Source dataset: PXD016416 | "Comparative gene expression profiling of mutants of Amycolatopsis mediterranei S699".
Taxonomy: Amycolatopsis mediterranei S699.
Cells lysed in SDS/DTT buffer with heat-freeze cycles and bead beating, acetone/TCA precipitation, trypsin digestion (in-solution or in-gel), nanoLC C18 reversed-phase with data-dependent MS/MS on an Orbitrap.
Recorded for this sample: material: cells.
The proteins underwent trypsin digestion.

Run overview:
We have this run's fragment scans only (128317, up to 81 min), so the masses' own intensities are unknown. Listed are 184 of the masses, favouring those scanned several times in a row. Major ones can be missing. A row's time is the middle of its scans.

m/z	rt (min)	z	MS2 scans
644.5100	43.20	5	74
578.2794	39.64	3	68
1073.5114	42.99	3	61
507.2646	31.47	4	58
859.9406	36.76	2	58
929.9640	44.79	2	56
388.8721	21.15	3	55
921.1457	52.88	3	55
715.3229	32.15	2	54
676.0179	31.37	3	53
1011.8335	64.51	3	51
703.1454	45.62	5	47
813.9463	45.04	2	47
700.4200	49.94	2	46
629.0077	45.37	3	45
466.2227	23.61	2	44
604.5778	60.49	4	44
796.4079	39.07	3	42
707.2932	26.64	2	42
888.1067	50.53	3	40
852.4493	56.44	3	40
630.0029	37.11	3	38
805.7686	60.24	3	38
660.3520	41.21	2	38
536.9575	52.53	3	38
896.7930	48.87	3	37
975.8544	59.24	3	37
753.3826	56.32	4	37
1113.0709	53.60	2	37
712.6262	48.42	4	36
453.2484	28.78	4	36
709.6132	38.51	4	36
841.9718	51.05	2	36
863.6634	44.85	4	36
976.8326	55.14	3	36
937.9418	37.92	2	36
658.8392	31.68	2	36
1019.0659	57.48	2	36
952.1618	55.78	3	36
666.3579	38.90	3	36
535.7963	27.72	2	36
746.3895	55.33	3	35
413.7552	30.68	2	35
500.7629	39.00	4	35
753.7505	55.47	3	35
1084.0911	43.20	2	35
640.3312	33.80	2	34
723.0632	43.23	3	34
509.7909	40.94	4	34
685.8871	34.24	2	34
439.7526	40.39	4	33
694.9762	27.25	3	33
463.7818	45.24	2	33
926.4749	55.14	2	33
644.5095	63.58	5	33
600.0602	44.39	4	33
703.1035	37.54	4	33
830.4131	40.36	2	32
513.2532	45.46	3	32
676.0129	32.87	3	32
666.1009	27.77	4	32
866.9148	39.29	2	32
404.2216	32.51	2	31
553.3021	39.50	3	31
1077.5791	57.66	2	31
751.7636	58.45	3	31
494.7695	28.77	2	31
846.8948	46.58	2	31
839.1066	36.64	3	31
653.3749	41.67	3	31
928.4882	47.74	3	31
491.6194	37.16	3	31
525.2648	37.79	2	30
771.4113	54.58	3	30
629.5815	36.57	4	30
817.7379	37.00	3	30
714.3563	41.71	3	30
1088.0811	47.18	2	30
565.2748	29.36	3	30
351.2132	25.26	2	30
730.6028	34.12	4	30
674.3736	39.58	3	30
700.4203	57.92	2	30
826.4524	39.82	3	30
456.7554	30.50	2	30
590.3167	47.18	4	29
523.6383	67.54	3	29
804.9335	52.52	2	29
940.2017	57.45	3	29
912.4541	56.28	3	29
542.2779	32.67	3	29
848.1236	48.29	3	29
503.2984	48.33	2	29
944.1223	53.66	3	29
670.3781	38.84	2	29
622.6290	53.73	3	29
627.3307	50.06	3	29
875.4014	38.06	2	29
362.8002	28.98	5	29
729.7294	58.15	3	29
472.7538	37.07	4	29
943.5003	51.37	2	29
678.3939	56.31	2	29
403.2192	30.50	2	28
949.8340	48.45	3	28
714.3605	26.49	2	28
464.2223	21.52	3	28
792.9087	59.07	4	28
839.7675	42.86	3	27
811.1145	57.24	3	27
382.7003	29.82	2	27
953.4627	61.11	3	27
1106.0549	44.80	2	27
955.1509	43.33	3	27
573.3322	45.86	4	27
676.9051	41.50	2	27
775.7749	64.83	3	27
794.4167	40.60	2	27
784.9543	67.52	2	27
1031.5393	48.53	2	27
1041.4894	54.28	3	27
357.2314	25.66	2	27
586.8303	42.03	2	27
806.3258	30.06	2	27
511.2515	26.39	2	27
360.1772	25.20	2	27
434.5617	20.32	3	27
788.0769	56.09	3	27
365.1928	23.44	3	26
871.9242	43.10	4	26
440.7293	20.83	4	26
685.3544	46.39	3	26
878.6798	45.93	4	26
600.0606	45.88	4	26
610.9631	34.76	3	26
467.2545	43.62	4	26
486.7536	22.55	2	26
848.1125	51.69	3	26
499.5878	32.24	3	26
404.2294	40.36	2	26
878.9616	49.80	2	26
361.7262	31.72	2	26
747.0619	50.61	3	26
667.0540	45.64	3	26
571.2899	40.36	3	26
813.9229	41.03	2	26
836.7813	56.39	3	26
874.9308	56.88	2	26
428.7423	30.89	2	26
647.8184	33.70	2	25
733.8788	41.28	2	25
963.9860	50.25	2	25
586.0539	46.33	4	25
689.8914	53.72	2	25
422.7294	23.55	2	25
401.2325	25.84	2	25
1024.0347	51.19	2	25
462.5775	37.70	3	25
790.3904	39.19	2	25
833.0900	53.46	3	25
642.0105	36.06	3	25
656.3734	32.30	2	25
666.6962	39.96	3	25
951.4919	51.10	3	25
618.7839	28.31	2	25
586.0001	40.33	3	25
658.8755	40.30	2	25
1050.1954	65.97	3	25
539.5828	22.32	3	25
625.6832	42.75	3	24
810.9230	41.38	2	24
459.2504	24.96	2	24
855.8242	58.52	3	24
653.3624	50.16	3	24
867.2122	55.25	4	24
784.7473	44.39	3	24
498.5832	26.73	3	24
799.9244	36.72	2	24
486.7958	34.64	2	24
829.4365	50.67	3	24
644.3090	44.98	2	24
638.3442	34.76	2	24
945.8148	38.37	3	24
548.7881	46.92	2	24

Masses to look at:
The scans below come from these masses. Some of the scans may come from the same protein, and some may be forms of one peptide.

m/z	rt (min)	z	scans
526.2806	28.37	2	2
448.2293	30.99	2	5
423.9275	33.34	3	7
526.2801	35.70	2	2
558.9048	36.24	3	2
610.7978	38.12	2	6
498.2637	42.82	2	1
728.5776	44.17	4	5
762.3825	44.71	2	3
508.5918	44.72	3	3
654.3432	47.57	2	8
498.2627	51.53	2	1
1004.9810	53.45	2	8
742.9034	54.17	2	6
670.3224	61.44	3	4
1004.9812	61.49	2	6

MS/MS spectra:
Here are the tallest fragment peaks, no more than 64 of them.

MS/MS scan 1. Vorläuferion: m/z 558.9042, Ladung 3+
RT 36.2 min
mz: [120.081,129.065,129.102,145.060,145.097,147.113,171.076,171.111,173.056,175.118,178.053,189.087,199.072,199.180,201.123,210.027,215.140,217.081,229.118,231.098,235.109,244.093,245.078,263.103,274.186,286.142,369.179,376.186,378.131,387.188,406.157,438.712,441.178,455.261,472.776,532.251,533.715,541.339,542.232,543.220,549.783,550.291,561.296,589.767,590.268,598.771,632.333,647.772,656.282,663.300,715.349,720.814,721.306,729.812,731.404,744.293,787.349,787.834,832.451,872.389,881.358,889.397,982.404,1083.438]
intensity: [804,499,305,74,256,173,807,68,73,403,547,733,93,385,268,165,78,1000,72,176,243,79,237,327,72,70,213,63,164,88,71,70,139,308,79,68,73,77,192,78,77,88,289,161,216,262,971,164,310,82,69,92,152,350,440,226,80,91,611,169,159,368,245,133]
Possible identities:
* TDFDLTTHSNHSGQD	99%
From: Glycine--tRNA ligase (glyQS, A0A9R0P2W5)
Peaks accounted for:
120.081: Imm-F
189.087: a2
199.072: b2-H2O
217.081: b2
244.093: y2-H2O
245.078: y2-NH3
263.103: y5-H2O²⁺
376.186: int(FDL)
378.131: int(DFD)
406.157: y4
441.178: y8²⁺
533.715: y10-NH3²⁺
542.232: y10²⁺
543.220: y5
589.767: y11-H2O²⁺
590.268: y11-H2O²⁺ M+1
598.771: y11²⁺
647.772: y12-NH3²⁺
656.282: y12²⁺
720.814: y13-H2O²⁺
721.306: y13-NH3²⁺
729.812: y13²⁺
744.293: y7
881.358: y8
982.404: y9
1083.438: y10

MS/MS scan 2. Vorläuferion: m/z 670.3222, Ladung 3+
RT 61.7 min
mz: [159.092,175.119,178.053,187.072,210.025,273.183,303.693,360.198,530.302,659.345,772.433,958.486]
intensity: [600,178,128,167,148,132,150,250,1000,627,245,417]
Possible identities:
* FAFNAGQEWGELEGIANR	90%
From: Glycine--tRNA ligase (glyQS, A0A9R0P2W5)
Peaks accounted for:
159.092: Imm-W
175.119: y1
187.072: int(GE)
360.198: y3
530.302: y5
659.345: y6
772.433: y7
958.486: y9

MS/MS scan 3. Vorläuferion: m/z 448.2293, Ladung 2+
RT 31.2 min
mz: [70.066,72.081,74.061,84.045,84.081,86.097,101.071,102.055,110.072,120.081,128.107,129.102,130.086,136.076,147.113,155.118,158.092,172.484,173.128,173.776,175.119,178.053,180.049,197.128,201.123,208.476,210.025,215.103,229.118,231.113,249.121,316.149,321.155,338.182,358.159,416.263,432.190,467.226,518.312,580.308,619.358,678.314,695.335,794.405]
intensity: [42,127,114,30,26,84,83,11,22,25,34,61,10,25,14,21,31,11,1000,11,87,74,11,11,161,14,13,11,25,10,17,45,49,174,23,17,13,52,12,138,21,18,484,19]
Possible identities:
* TVDIEYR	99%
From: Glycine--tRNA ligase (glyQS, A0A9R0P2W5)
Peaks accounted for:
72.081: Imm-V
74.061: a1
84.045: Imm-E-H2O
86.097: Imm-L/I
102.055: Imm-E
136.076: Imm-Y
158.092: y1-NH3
173.128: a2
175.119: y1
201.123: b2
215.103: int(VD)
229.118: int(DI)
316.149: b3
321.155: y2-NH3
338.182: y2
358.159: int(DIE)
467.226: y3
580.308: y4
678.314: y5-NH3
695.335: y5
794.405: y6

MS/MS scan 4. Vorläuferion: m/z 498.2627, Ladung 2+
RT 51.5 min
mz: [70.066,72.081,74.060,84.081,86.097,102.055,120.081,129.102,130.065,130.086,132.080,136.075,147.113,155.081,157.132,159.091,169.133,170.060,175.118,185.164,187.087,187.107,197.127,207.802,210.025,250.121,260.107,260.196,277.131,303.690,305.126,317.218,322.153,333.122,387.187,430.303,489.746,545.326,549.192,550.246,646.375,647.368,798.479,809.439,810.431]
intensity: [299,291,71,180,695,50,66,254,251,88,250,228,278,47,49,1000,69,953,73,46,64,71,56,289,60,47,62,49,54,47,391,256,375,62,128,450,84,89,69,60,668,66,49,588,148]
Possible identities:
* WYTDLGIK	99%
From: Glycine--tRNA ligase (glyQS, A0A9R0P2W5)
Peaks accounted for:
74.060: Imm-T
84.081: Imm-K-NH3
86.097: Imm-L/I
129.102: y1-H2O
130.086: y1-NH3
136.075: Imm-Y
147.113: y1
159.091: Imm-W
260.196: y2
317.218: y3
322.153: a2
387.187: int(TDLG)
430.303: y4
489.746: prec-NH3²⁺
545.326: y5
646.375: y6
809.439: y7

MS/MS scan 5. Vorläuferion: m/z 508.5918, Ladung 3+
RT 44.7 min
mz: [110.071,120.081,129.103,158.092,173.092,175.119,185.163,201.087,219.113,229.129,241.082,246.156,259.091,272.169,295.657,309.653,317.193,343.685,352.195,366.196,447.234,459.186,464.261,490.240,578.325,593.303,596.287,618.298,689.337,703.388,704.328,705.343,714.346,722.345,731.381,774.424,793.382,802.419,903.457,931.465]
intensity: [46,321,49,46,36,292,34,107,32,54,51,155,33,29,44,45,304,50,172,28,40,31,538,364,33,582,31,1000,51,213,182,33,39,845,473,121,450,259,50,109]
Possible identities:
* FRADQLAEEFAAR	99%
From: Glycine--tRNA ligase (glyQS, A0A9R0P2W5)
Peaks accounted for:
120.081: Imm-F
158.092: y1-NH3
173.092: int(AE-CO)
175.119: y1
201.087: int(AE)
219.113: int(FA)
229.129: y2-NH3
241.082: int(EE-H2O)
246.156: y2
259.091: int(EE)
309.653: b5²⁺
317.193: y3
366.196: b6²⁺
447.234: y4-NH3
464.261: y4
490.240: b4
593.303: y5
618.298: b5
703.388: a6
704.328: y6-H2O
722.345: y6
731.381: b6
774.424: a7
793.382: y7
802.419: b7
931.465: b8

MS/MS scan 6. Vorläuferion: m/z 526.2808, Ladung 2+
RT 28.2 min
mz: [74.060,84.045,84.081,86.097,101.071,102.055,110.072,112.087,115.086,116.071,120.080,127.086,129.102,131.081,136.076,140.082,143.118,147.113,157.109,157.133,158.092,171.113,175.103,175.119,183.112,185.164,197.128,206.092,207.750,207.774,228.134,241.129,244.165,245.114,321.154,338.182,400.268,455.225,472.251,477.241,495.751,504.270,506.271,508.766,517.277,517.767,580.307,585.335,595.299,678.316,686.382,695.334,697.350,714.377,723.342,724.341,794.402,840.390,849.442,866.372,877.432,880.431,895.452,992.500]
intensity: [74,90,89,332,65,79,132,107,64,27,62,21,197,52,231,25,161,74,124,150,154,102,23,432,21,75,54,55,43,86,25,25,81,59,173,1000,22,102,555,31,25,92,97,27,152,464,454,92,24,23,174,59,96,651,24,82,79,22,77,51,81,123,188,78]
Compared with scan 3, the neutral mass is about 156.10 Da heavier. The peaks in common include scan 3's y1, y2, y4, y5 and y6. Moved by the same mass: that scan's b3 to 472.251 (b4 here).
Possible identities:
* RTVDIEYR	99%
From: Glycine--tRNA ligase (glyQS, A0A9R0P2W5)
Peaks accounted for:
74.060: Imm-T
84.045: Imm-E-H2O
86.097: Imm-L/I
102.055: Imm-E
112.087: Imm-R-NH3
136.076: Imm-Y
157.109: y1-H2O
158.092: y1-NH3
175.119: y1
241.129: b2-NH3
321.154: y2-NH3
338.182: y2
455.225: b4-NH3
472.251: b4
517.277: prec-H2O²⁺
517.767: prec-NH3²⁺
580.307: y4
585.335: b5
686.382: a6
695.334: y5
697.350: b6-NH3
714.377: b6
794.402: y6
849.442: a7
877.432: b7
895.452: y7

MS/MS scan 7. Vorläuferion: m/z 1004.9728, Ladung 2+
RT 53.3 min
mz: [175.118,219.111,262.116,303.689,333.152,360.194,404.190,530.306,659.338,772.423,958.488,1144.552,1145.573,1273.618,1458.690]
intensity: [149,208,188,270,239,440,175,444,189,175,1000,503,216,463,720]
The same neutral mass as scan 2, in a different charge state, but 8 min earlier. Recurring here: that scan's y1, y3, y5, y6, y7 and y9.
Possible identities:
* FAFNAGQEWGELEGIANR	90%
From: Glycine--tRNA ligase (glyQS, A0A9R0P2W5)
Peaks accounted for:
175.118: y1
219.111: b2
262.116: int(FN)
333.152: int(AFN)
360.194: y3
404.190: int(AFNA)
530.306: y5
659.338: y6
772.423: y7
958.488: y9
1144.552: y10
1273.618: y11
1458.690: y13

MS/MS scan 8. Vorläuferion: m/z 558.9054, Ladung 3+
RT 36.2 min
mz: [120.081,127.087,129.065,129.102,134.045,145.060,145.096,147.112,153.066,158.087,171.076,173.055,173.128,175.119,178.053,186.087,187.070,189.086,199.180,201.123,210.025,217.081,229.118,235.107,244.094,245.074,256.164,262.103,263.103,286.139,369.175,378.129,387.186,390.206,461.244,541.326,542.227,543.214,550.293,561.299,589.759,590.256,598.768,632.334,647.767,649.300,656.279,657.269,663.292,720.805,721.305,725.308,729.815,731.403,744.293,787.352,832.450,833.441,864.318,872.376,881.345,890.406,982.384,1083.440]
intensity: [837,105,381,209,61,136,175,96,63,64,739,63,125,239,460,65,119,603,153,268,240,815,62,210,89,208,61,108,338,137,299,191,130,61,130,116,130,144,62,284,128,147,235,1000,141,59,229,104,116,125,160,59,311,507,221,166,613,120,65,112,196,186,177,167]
Same precursor as scan 1 and at about the same time. Shared peaks include that scan's y7, y8, y9, y10, y10²⁺, y11²⁺, y12²⁺ and y13²⁺.
Possible identities:
* TDFDLTTHSNHSGQD	99%
From: Glycine--tRNA ligase (glyQS, A0A9R0P2W5)
Peaks accounted for:
120.081: Imm-F
134.045: y1
145.060: int(SG)
186.087: int(GQ)
189.086: a2
201.123: int(DL-CO)
217.081: b2
229.118: int(DL)
244.094: y2-H2O
245.074: y2-NH3
262.103: y2
263.103: y5-H2O²⁺
378.129: int(DFD)
542.227: y10²⁺
543.214: y5
589.759: y11-H2O²⁺
590.256: y11-NH3²⁺
598.768: y11²⁺
647.767: y12-NH3²⁺
656.279: y12²⁺
720.805: y13-H2O²⁺
721.305: y13-NH3²⁺
729.815: y13²⁺
744.293: y7
864.318: y8-NH3
881.345: y8
982.384: y9
1083.440: y10

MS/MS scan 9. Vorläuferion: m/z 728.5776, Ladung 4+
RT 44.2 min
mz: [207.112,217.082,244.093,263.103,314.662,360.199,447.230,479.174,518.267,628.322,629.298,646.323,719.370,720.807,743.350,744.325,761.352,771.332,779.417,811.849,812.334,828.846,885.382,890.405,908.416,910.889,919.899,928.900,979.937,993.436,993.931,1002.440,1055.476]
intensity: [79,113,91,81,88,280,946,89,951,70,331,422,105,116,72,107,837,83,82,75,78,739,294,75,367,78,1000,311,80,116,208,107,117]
Possible identities:
* TDFDLTTHSNHSGQDLSFFDQASGQR	99%
From: Glycine--tRNA ligase (glyQS, A0A9R0P2W5)
Peaks accounted for:
217.082: b2
244.093: int(QD)
263.103: int(DF)
314.662: y6-H2O²⁺
360.199: y3
447.230: y4
479.174: b4
518.267: y5
628.322: y6-H2O
629.298: y6-NH3
646.323: y6
743.350: y7-H2O
744.325: y7-NH3
761.352: y7
771.332: b14²⁺
828.846: b15²⁺
885.382: b16²⁺
890.405: y16²⁺
908.416: y8
919.899: b17-H2O²⁺
928.900: b17²⁺
993.436: b18-H2O²⁺
993.931: b18-NH3²⁺
1002.440: b18²⁺
1055.476: y9

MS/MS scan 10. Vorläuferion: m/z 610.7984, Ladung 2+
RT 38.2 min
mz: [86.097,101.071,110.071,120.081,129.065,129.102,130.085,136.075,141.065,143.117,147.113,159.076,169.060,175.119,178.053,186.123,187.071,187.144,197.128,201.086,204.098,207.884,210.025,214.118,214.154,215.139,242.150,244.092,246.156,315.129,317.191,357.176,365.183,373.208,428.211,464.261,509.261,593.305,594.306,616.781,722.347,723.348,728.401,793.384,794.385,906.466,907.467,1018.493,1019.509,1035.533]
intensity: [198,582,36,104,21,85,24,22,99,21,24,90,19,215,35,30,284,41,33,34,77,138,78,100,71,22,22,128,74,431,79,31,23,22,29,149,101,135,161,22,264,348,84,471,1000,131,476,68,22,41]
Against scan 5, the neutral mass is about 303.17 Da lighter. Shared peaks include scan 5's y1, y2, y3, y4, y5, y6 and y7. Shifted by that mass: that scan's b4 to 187.071 (b2 here), b5 to 315.129 (b3 here), b6 to 428.211 (b4 here).
Possible identities:
* ADQLAEEFAAR	99%
From: Glycine--tRNA ligase (glyQS, A0A9R0P2W5)
Peaks accounted for:
86.097: Imm-L/I
101.071: Imm-Q
120.081: Imm-F
159.076: a2
169.060: b2-H2O
175.119: y1
187.071: b2
201.086: int(AE)
214.154: int(QL-CO)
242.150: int(QL)
244.092: int(DQ)
246.156: y2
315.129: b3
317.191: y3
357.176: int(DQL)
428.211: b4
464.261: y4
593.305: y5
722.347: y6
793.384: y7
906.466: y8

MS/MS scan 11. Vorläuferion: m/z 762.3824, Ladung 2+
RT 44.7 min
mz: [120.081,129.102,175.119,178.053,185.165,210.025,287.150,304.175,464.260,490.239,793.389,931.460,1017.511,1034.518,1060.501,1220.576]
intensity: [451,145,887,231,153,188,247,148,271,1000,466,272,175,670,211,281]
Same neutral mass as scan 5, at another charge and at about the same time. Shared peaks include that scan's b4, b8, y1, y4 and y7.
Possible identities:
* FRADQLAEEFAAR	99%
From: Glycine--tRNA ligase (glyQS, A0A9R0P2W5)
Peaks accounted for:
120.081: Imm-F
175.119: y1
287.150: b2-NH3
304.175: b2
464.260: y4
490.239: b4
793.389: y7
931.460: b8
1034.518: y9
1060.501: b9
1220.576: y11

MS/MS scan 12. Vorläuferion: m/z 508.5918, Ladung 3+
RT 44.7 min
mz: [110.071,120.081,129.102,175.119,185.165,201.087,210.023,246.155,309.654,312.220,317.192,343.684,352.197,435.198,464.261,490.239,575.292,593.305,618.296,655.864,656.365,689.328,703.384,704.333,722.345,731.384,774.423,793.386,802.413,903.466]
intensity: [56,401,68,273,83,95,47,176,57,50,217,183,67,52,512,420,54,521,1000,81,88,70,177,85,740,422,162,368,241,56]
Same precursor as scan 5 and at about the same time. The peaks in common include scan 5's b7, y1, y2, y3, y4, y5, y6 and y7.
Possible identities:
* FRADQLAEEFAAR	99%
From: Glycine--tRNA ligase (glyQS, A0A9R0P2W5)
Peaks accounted for:
120.081: Imm-F
175.119: y1
201.087: int(AE)
246.155: y2
309.654: b5²⁺
317.192: y3
464.261: y4
490.239: b4
593.305: y5
618.296: b5
703.384: a6
704.333: y6-H2O
722.345: y6
731.384: b6
774.423: a7
793.386: y7
802.413: b7

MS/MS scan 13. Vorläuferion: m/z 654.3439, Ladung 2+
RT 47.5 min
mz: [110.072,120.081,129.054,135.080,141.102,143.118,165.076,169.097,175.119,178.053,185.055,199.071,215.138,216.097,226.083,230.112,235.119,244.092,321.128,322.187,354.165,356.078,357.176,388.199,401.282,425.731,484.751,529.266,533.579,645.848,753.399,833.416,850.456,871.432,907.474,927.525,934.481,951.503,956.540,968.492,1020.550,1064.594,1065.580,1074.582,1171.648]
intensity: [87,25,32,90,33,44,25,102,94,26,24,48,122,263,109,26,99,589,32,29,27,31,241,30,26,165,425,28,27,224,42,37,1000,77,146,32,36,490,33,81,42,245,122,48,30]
Possible identities:
* NEITPGNFIFR	99%
From: Glycine--tRNA ligase (glyQS, A0A9R0P2W5)
Peaks accounted for:
120.081: Imm-F
175.119: y1
215.138: int(IT)
216.097: a2
226.083: b2-H2O
244.092: b2
322.187: y2
357.176: b3
425.731: y7²⁺
753.399: y6
850.456: y7
934.481: y8-NH3
951.503: y8
1064.594: y9

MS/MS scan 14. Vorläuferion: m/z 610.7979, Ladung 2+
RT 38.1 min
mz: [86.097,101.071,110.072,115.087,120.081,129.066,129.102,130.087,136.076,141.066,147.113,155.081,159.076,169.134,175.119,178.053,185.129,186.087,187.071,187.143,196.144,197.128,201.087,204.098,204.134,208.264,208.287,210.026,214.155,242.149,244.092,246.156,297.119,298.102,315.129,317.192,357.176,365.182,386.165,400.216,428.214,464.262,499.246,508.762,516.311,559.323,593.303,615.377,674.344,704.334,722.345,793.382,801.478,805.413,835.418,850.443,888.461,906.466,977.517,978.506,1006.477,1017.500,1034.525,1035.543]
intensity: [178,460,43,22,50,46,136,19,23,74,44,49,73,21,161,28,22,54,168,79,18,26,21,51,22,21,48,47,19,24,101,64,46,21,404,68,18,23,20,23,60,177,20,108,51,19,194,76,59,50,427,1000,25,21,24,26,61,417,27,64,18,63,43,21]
Same precursor as scan 10 and at about the same time. Recurring here: that scan's y1, y2, y3, y4, y5, y6, y7 and y8.
Possible identities:
* ADQLAEEFAAR	99%
From: Glycine--tRNA ligase (glyQS, A0A9R0P2W5)
Peaks accounted for:
86.097: Imm-L/I
101.071: Imm-Q
120.081: Imm-F
159.076: a2
175.119: y1
185.129: int(LA)
187.071: b2
201.087: int(AE)
214.155: int(QL-CO)
242.149: int(QL)
244.092: int(DQ)
246.156: y2
297.119: b3-H2O
298.102: b3-NH3
315.129: b3
317.192: y3
357.176: int(DQL)
400.216: a4
428.214: b4
464.262: y4
499.246: b5
508.762: y9-H2O²⁺
593.303: y5
704.334: y6-H2O
722.345: y6
793.382: y7
888.461: y8-H2O
906.466: y8
1017.500: y9-NH3
1034.525: y9

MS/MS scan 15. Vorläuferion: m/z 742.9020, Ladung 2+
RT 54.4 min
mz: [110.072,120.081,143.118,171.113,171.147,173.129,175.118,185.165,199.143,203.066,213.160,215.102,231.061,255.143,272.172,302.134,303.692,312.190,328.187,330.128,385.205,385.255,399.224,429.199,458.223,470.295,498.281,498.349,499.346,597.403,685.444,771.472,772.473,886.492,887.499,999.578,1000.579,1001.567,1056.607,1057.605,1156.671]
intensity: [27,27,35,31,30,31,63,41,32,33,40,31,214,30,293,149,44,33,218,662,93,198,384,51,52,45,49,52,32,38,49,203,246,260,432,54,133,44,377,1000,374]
Possible identities:
* DDVVGLDSSVILPR	99%
From: Glycine--tRNA ligase (glyQS, A0A9R0P2W5)
Peaks accounted for:
143.118: int(GL-CO)
171.113: int(GL)
171.147: int(VV-CO)
175.118: y1
185.165: int(VI-CO)
199.143: int(VV)
203.066: a2
213.160: int(VI)
215.102: int(DV)
231.061: b2
255.143: y2-NH3
272.172: y2
302.134: a3
330.128: b3
385.205: int(VGLD)
385.255: y3
429.199: b4
597.403: y5
771.472: y7
886.492: y8
999.578: y9
1056.607: y10

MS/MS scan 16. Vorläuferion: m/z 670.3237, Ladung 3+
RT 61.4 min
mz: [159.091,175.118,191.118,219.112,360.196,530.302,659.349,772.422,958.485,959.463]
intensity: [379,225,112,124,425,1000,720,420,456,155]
The same precursor as scan 2 and at about the same time. Recurring here: that scan's y1, y3, y5, y6, y7 and y9.
Possible identities:
* FAFNAGQEWGELEGIANR	90%
From: Glycine--tRNA ligase (glyQS, A0A9R0P2W5)
Peaks accounted for:
159.091: Imm-W
175.118: y1
191.118: a2
219.112: b2
360.196: y3
530.302: y5
659.349: y6
772.422: y7
958.485: y9

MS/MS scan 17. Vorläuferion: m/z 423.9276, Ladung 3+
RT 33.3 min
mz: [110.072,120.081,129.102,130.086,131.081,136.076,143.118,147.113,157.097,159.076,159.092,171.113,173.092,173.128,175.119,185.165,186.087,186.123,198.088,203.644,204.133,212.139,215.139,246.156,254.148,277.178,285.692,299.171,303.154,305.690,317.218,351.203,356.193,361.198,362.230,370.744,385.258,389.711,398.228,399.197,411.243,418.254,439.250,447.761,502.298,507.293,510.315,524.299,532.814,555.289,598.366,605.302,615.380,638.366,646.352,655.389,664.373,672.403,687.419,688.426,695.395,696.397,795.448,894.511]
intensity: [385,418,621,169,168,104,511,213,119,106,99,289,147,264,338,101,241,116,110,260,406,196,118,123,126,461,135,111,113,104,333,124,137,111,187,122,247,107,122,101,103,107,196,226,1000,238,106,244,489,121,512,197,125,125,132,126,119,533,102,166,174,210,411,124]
Possible identities:
* KKPPFGIGQIGK	99%
From: Glycine--tRNA ligase (glyQS, A0A9R0P2W5)
Peaks accounted for:
120.081: Imm-F
129.102: b2²⁺
130.086: y1-NH3
147.113: y1
186.123: y2-H2O
204.133: y2
299.171: int(IGQ)
317.218: y3
356.193: int(GIGQ)
418.254: prec-NH3³⁺
502.298: y5
507.293: y10²⁺
598.366: b5
615.380: y6
638.366: b6-NH3
655.389: b6
672.403: y7

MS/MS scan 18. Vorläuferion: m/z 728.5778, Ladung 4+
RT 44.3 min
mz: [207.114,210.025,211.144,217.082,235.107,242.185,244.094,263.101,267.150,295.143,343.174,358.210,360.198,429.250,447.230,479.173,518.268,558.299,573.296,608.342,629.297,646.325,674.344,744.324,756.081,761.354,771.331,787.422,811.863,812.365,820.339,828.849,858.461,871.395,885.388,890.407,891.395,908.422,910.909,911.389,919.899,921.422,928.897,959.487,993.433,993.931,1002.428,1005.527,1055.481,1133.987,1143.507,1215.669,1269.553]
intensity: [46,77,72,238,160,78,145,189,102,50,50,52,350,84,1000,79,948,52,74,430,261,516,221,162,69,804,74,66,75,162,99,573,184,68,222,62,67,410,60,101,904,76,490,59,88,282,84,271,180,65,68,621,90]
The same precursor as scan 9 and at about the same time. Shared peaks include that scan's y3, y4, y5, y6, y7, y8, y9 and y16²⁺.
Possible identities:
* TDFDLTTHSNHSGQDLSFFDQASGQR	99%
From: Glycine--tRNA ligase (glyQS, A0A9R0P2W5)
Peaks accounted for:
207.114: int(SF-CO)
217.082: b2
235.107: int(SF)
244.094: int(QD)
263.101: int(DF)
267.150: int(FF-CO)
295.143: int(FF)
343.174: y3-NH3
360.198: y3
447.230: y4
479.173: b4
518.268: y5
629.297: y6-NH3
646.325: y6
744.324: y7-NH3
761.354: y7
771.331: b14²⁺
820.339: b15-NH3²⁺
828.849: b15²⁺
885.388: b16²⁺
890.407: y16²⁺
891.395: y8-NH3
908.422: y8
919.899: b17-H2O²⁺
928.897: b17²⁺
993.433: b18-H2O²⁺
993.931: b18-NH3²⁺
1002.428: b18²⁺
1055.481: y9
1269.553: b11

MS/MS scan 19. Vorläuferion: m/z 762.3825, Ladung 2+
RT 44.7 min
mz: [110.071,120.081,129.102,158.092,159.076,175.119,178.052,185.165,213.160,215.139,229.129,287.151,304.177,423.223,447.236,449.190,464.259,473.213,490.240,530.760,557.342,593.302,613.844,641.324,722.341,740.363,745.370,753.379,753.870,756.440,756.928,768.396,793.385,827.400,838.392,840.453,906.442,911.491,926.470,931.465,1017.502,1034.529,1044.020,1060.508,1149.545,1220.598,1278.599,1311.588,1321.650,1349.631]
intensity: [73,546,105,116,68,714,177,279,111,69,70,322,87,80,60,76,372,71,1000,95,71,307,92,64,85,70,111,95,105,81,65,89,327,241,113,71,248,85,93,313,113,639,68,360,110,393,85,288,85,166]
Same precursor as scan 11 and at about the same time. Shared peaks include that scan's b4, b8, b9, y1, y4, y7, y9 and y11.
Possible identities:
* FRADQLAEEFAAR	99%
From: Glycine--tRNA ligase (glyQS, A0A9R0P2W5)
Peaks accounted for:
120.081: Imm-F
158.092: y1-NH3
175.119: y1
229.129: y2-NH3
287.151: b2-NH3
304.177: b2
447.236: y4-NH3
464.259: y4
473.213: b4-NH3
490.240: b4
530.760: b9²⁺
593.302: y5
722.341: y6
753.379: prec-H2O²⁺
753.870: prec-NH3²⁺
793.385: y7
931.465: b8
1017.502: y9-NH3
1034.529: y9
1060.508: b9
1149.545: y10
1220.598: y11
1278.599: b11
1321.650: a12
1349.631: b12

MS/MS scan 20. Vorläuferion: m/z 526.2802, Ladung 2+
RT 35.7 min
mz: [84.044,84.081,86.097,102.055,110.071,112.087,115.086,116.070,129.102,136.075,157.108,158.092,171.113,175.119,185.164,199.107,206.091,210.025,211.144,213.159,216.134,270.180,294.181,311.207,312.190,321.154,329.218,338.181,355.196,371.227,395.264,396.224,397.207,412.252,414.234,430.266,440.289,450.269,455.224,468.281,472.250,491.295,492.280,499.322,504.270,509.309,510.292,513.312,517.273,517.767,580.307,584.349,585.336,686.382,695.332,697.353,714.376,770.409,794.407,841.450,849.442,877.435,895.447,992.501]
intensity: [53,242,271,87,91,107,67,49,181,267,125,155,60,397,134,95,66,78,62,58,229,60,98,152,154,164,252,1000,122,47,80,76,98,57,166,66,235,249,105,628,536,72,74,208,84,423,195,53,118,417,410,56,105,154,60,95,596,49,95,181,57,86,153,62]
The same precursor as scan 6, but 7 min later. The peaks in common include that scan's b6, b7, y1, y2, y4, y5, y6 and y7.
Possible identities:
* RTVDIEYR	99%
From: Glycine--tRNA ligase (glyQS, A0A9R0P2W5)
Peaks accounted for:
84.044: Imm-E-H2O
86.097: Imm-L/I
102.055: Imm-E
112.087: Imm-R-NH3
136.075: Imm-Y
157.108: y1-H2O
158.092: y1-NH3
175.119: y1
321.154: y2-NH3
338.181: y2
455.224: b4-NH3
472.250: b4
517.273: prec-H2O²⁺
517.767: prec-NH3²⁺
580.307: y4
585.336: b5
686.382: a6
695.332: y5
697.353: b6-NH3
714.376: b6
794.407: y6
849.442: a7
877.435: b7
895.447: y7

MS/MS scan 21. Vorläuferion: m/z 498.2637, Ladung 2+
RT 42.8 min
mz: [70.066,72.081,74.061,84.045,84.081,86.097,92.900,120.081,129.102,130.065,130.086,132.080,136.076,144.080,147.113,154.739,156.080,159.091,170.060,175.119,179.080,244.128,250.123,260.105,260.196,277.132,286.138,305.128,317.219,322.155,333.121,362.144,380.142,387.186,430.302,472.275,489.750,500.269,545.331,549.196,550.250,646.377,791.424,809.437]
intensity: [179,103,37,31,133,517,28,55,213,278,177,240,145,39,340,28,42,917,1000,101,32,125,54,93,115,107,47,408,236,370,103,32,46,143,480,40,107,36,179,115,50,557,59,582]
Same precursor as scan 4, but 9 min earlier. The peaks in common include scan 4's y1, y2, y3, y4, y5, y6 and y7.
Possible identities:
* WYTDLGIK	99%
From: Glycine--tRNA ligase (glyQS, A0A9R0P2W5)
Peaks accounted for:
74.061: Imm-T
84.081: Imm-K-NH3
86.097: Imm-L/I
129.102: y1-H2O
130.086: y1-NH3
136.076: Imm-Y
147.113: y1
159.091: Imm-W
260.196: y2
286.138: int(DLG)
317.219: y3
322.155: a2
387.186: int(TDLG)
430.302: y4
489.750: prec-NH3²⁺
545.331: y5
646.377: y6
791.424: y7-H2O
809.437: y7

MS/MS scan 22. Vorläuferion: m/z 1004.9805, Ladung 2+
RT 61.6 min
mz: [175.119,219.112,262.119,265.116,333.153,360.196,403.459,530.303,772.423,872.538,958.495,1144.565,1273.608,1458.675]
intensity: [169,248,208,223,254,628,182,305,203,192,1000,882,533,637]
The same neutral mass as scan 2, at another charge and at about the same time. The peaks in common include that scan's y1, y3, y5, y7 and y9.
Possible identities:
* FAFNAGQEWGELEGIANR	99%
From: Glycine--tRNA ligase (glyQS, A0A9R0P2W5)
Peaks accounted for:
175.119: y1
219.112: b2
262.119: int(FN)
333.153: int(AFN)
360.196: y3
530.303: y5
772.423: y7
958.495: y9
1144.565: y10
1273.608: y11
1458.675: y13

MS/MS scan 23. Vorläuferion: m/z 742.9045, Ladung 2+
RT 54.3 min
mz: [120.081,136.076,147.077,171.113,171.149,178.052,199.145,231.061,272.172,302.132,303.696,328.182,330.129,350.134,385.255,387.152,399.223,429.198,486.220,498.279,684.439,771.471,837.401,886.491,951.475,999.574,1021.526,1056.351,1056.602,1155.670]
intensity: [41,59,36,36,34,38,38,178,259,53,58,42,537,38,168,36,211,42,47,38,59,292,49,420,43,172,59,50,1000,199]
Same precursor as scan 15 and at about the same time. Recurring here: that scan's b3, b4, y2, y3, y7, y8, y9 and y10.
Possible identities:
* DDVVGLDSSVILPR	99%
From: Glycine--tRNA ligase (glyQS, A0A9R0P2W5)
Peaks accounted for:
171.113: int(GL)
171.149: int(VV-CO)
199.145: int(VV)
231.061: b2
272.172: y2
302.132: a3
330.129: b3
385.255: y3
429.198: b4
486.220: b5
684.439: y6
771.471: y7
886.491: y8
999.574: y9
1056.602: y10
1155.670: y11

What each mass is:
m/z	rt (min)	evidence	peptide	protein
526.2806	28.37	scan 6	RTVDIEYR	glyQS
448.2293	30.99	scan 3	TVDIEYR	glyQS
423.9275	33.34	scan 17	KKPPFGIGQIGK	glyQS
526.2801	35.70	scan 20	RTVDIEYR	glyQS
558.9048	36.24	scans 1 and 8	TDFDLTTHSNHSGQD	glyQS
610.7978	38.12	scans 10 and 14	ADQLAEEFAAR	glyQS
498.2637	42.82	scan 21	WYTDLGIK	glyQS
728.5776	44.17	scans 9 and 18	TDFDLTTHSNHSGQDLSFFDQASGQR	glyQS
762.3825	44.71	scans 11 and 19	FRADQLAEEFAAR	glyQS
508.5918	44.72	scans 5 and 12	FRADQLAEEFAAR	glyQS
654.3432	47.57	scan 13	NEITPGNFIFR	glyQS
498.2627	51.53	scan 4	WYTDLGIK	glyQS
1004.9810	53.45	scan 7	FAFNAGQEWGELEGIANR	glyQS
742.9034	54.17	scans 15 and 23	DDVVGLDSSVILPR	glyQS
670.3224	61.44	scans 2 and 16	FAFNAGQEWGELEGIANR	glyQS
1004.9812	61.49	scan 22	FAFNAGQEWGELEGIANR	glyQS

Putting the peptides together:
- Scans 1, 2, 3, 4, 5, 6, 7, 8, 9, 10, 11, 12, 13, 14, 15, 16, 17, 18, 19, 20, 21, 22 and 23: 11 peptides of Glycine--tRNA ligase (glyQS, A0A9R0P2W5). These scans cover residues 59-72, 98-110, 181-192, 196-206, 238-245 and 265-316 of its 462 residues.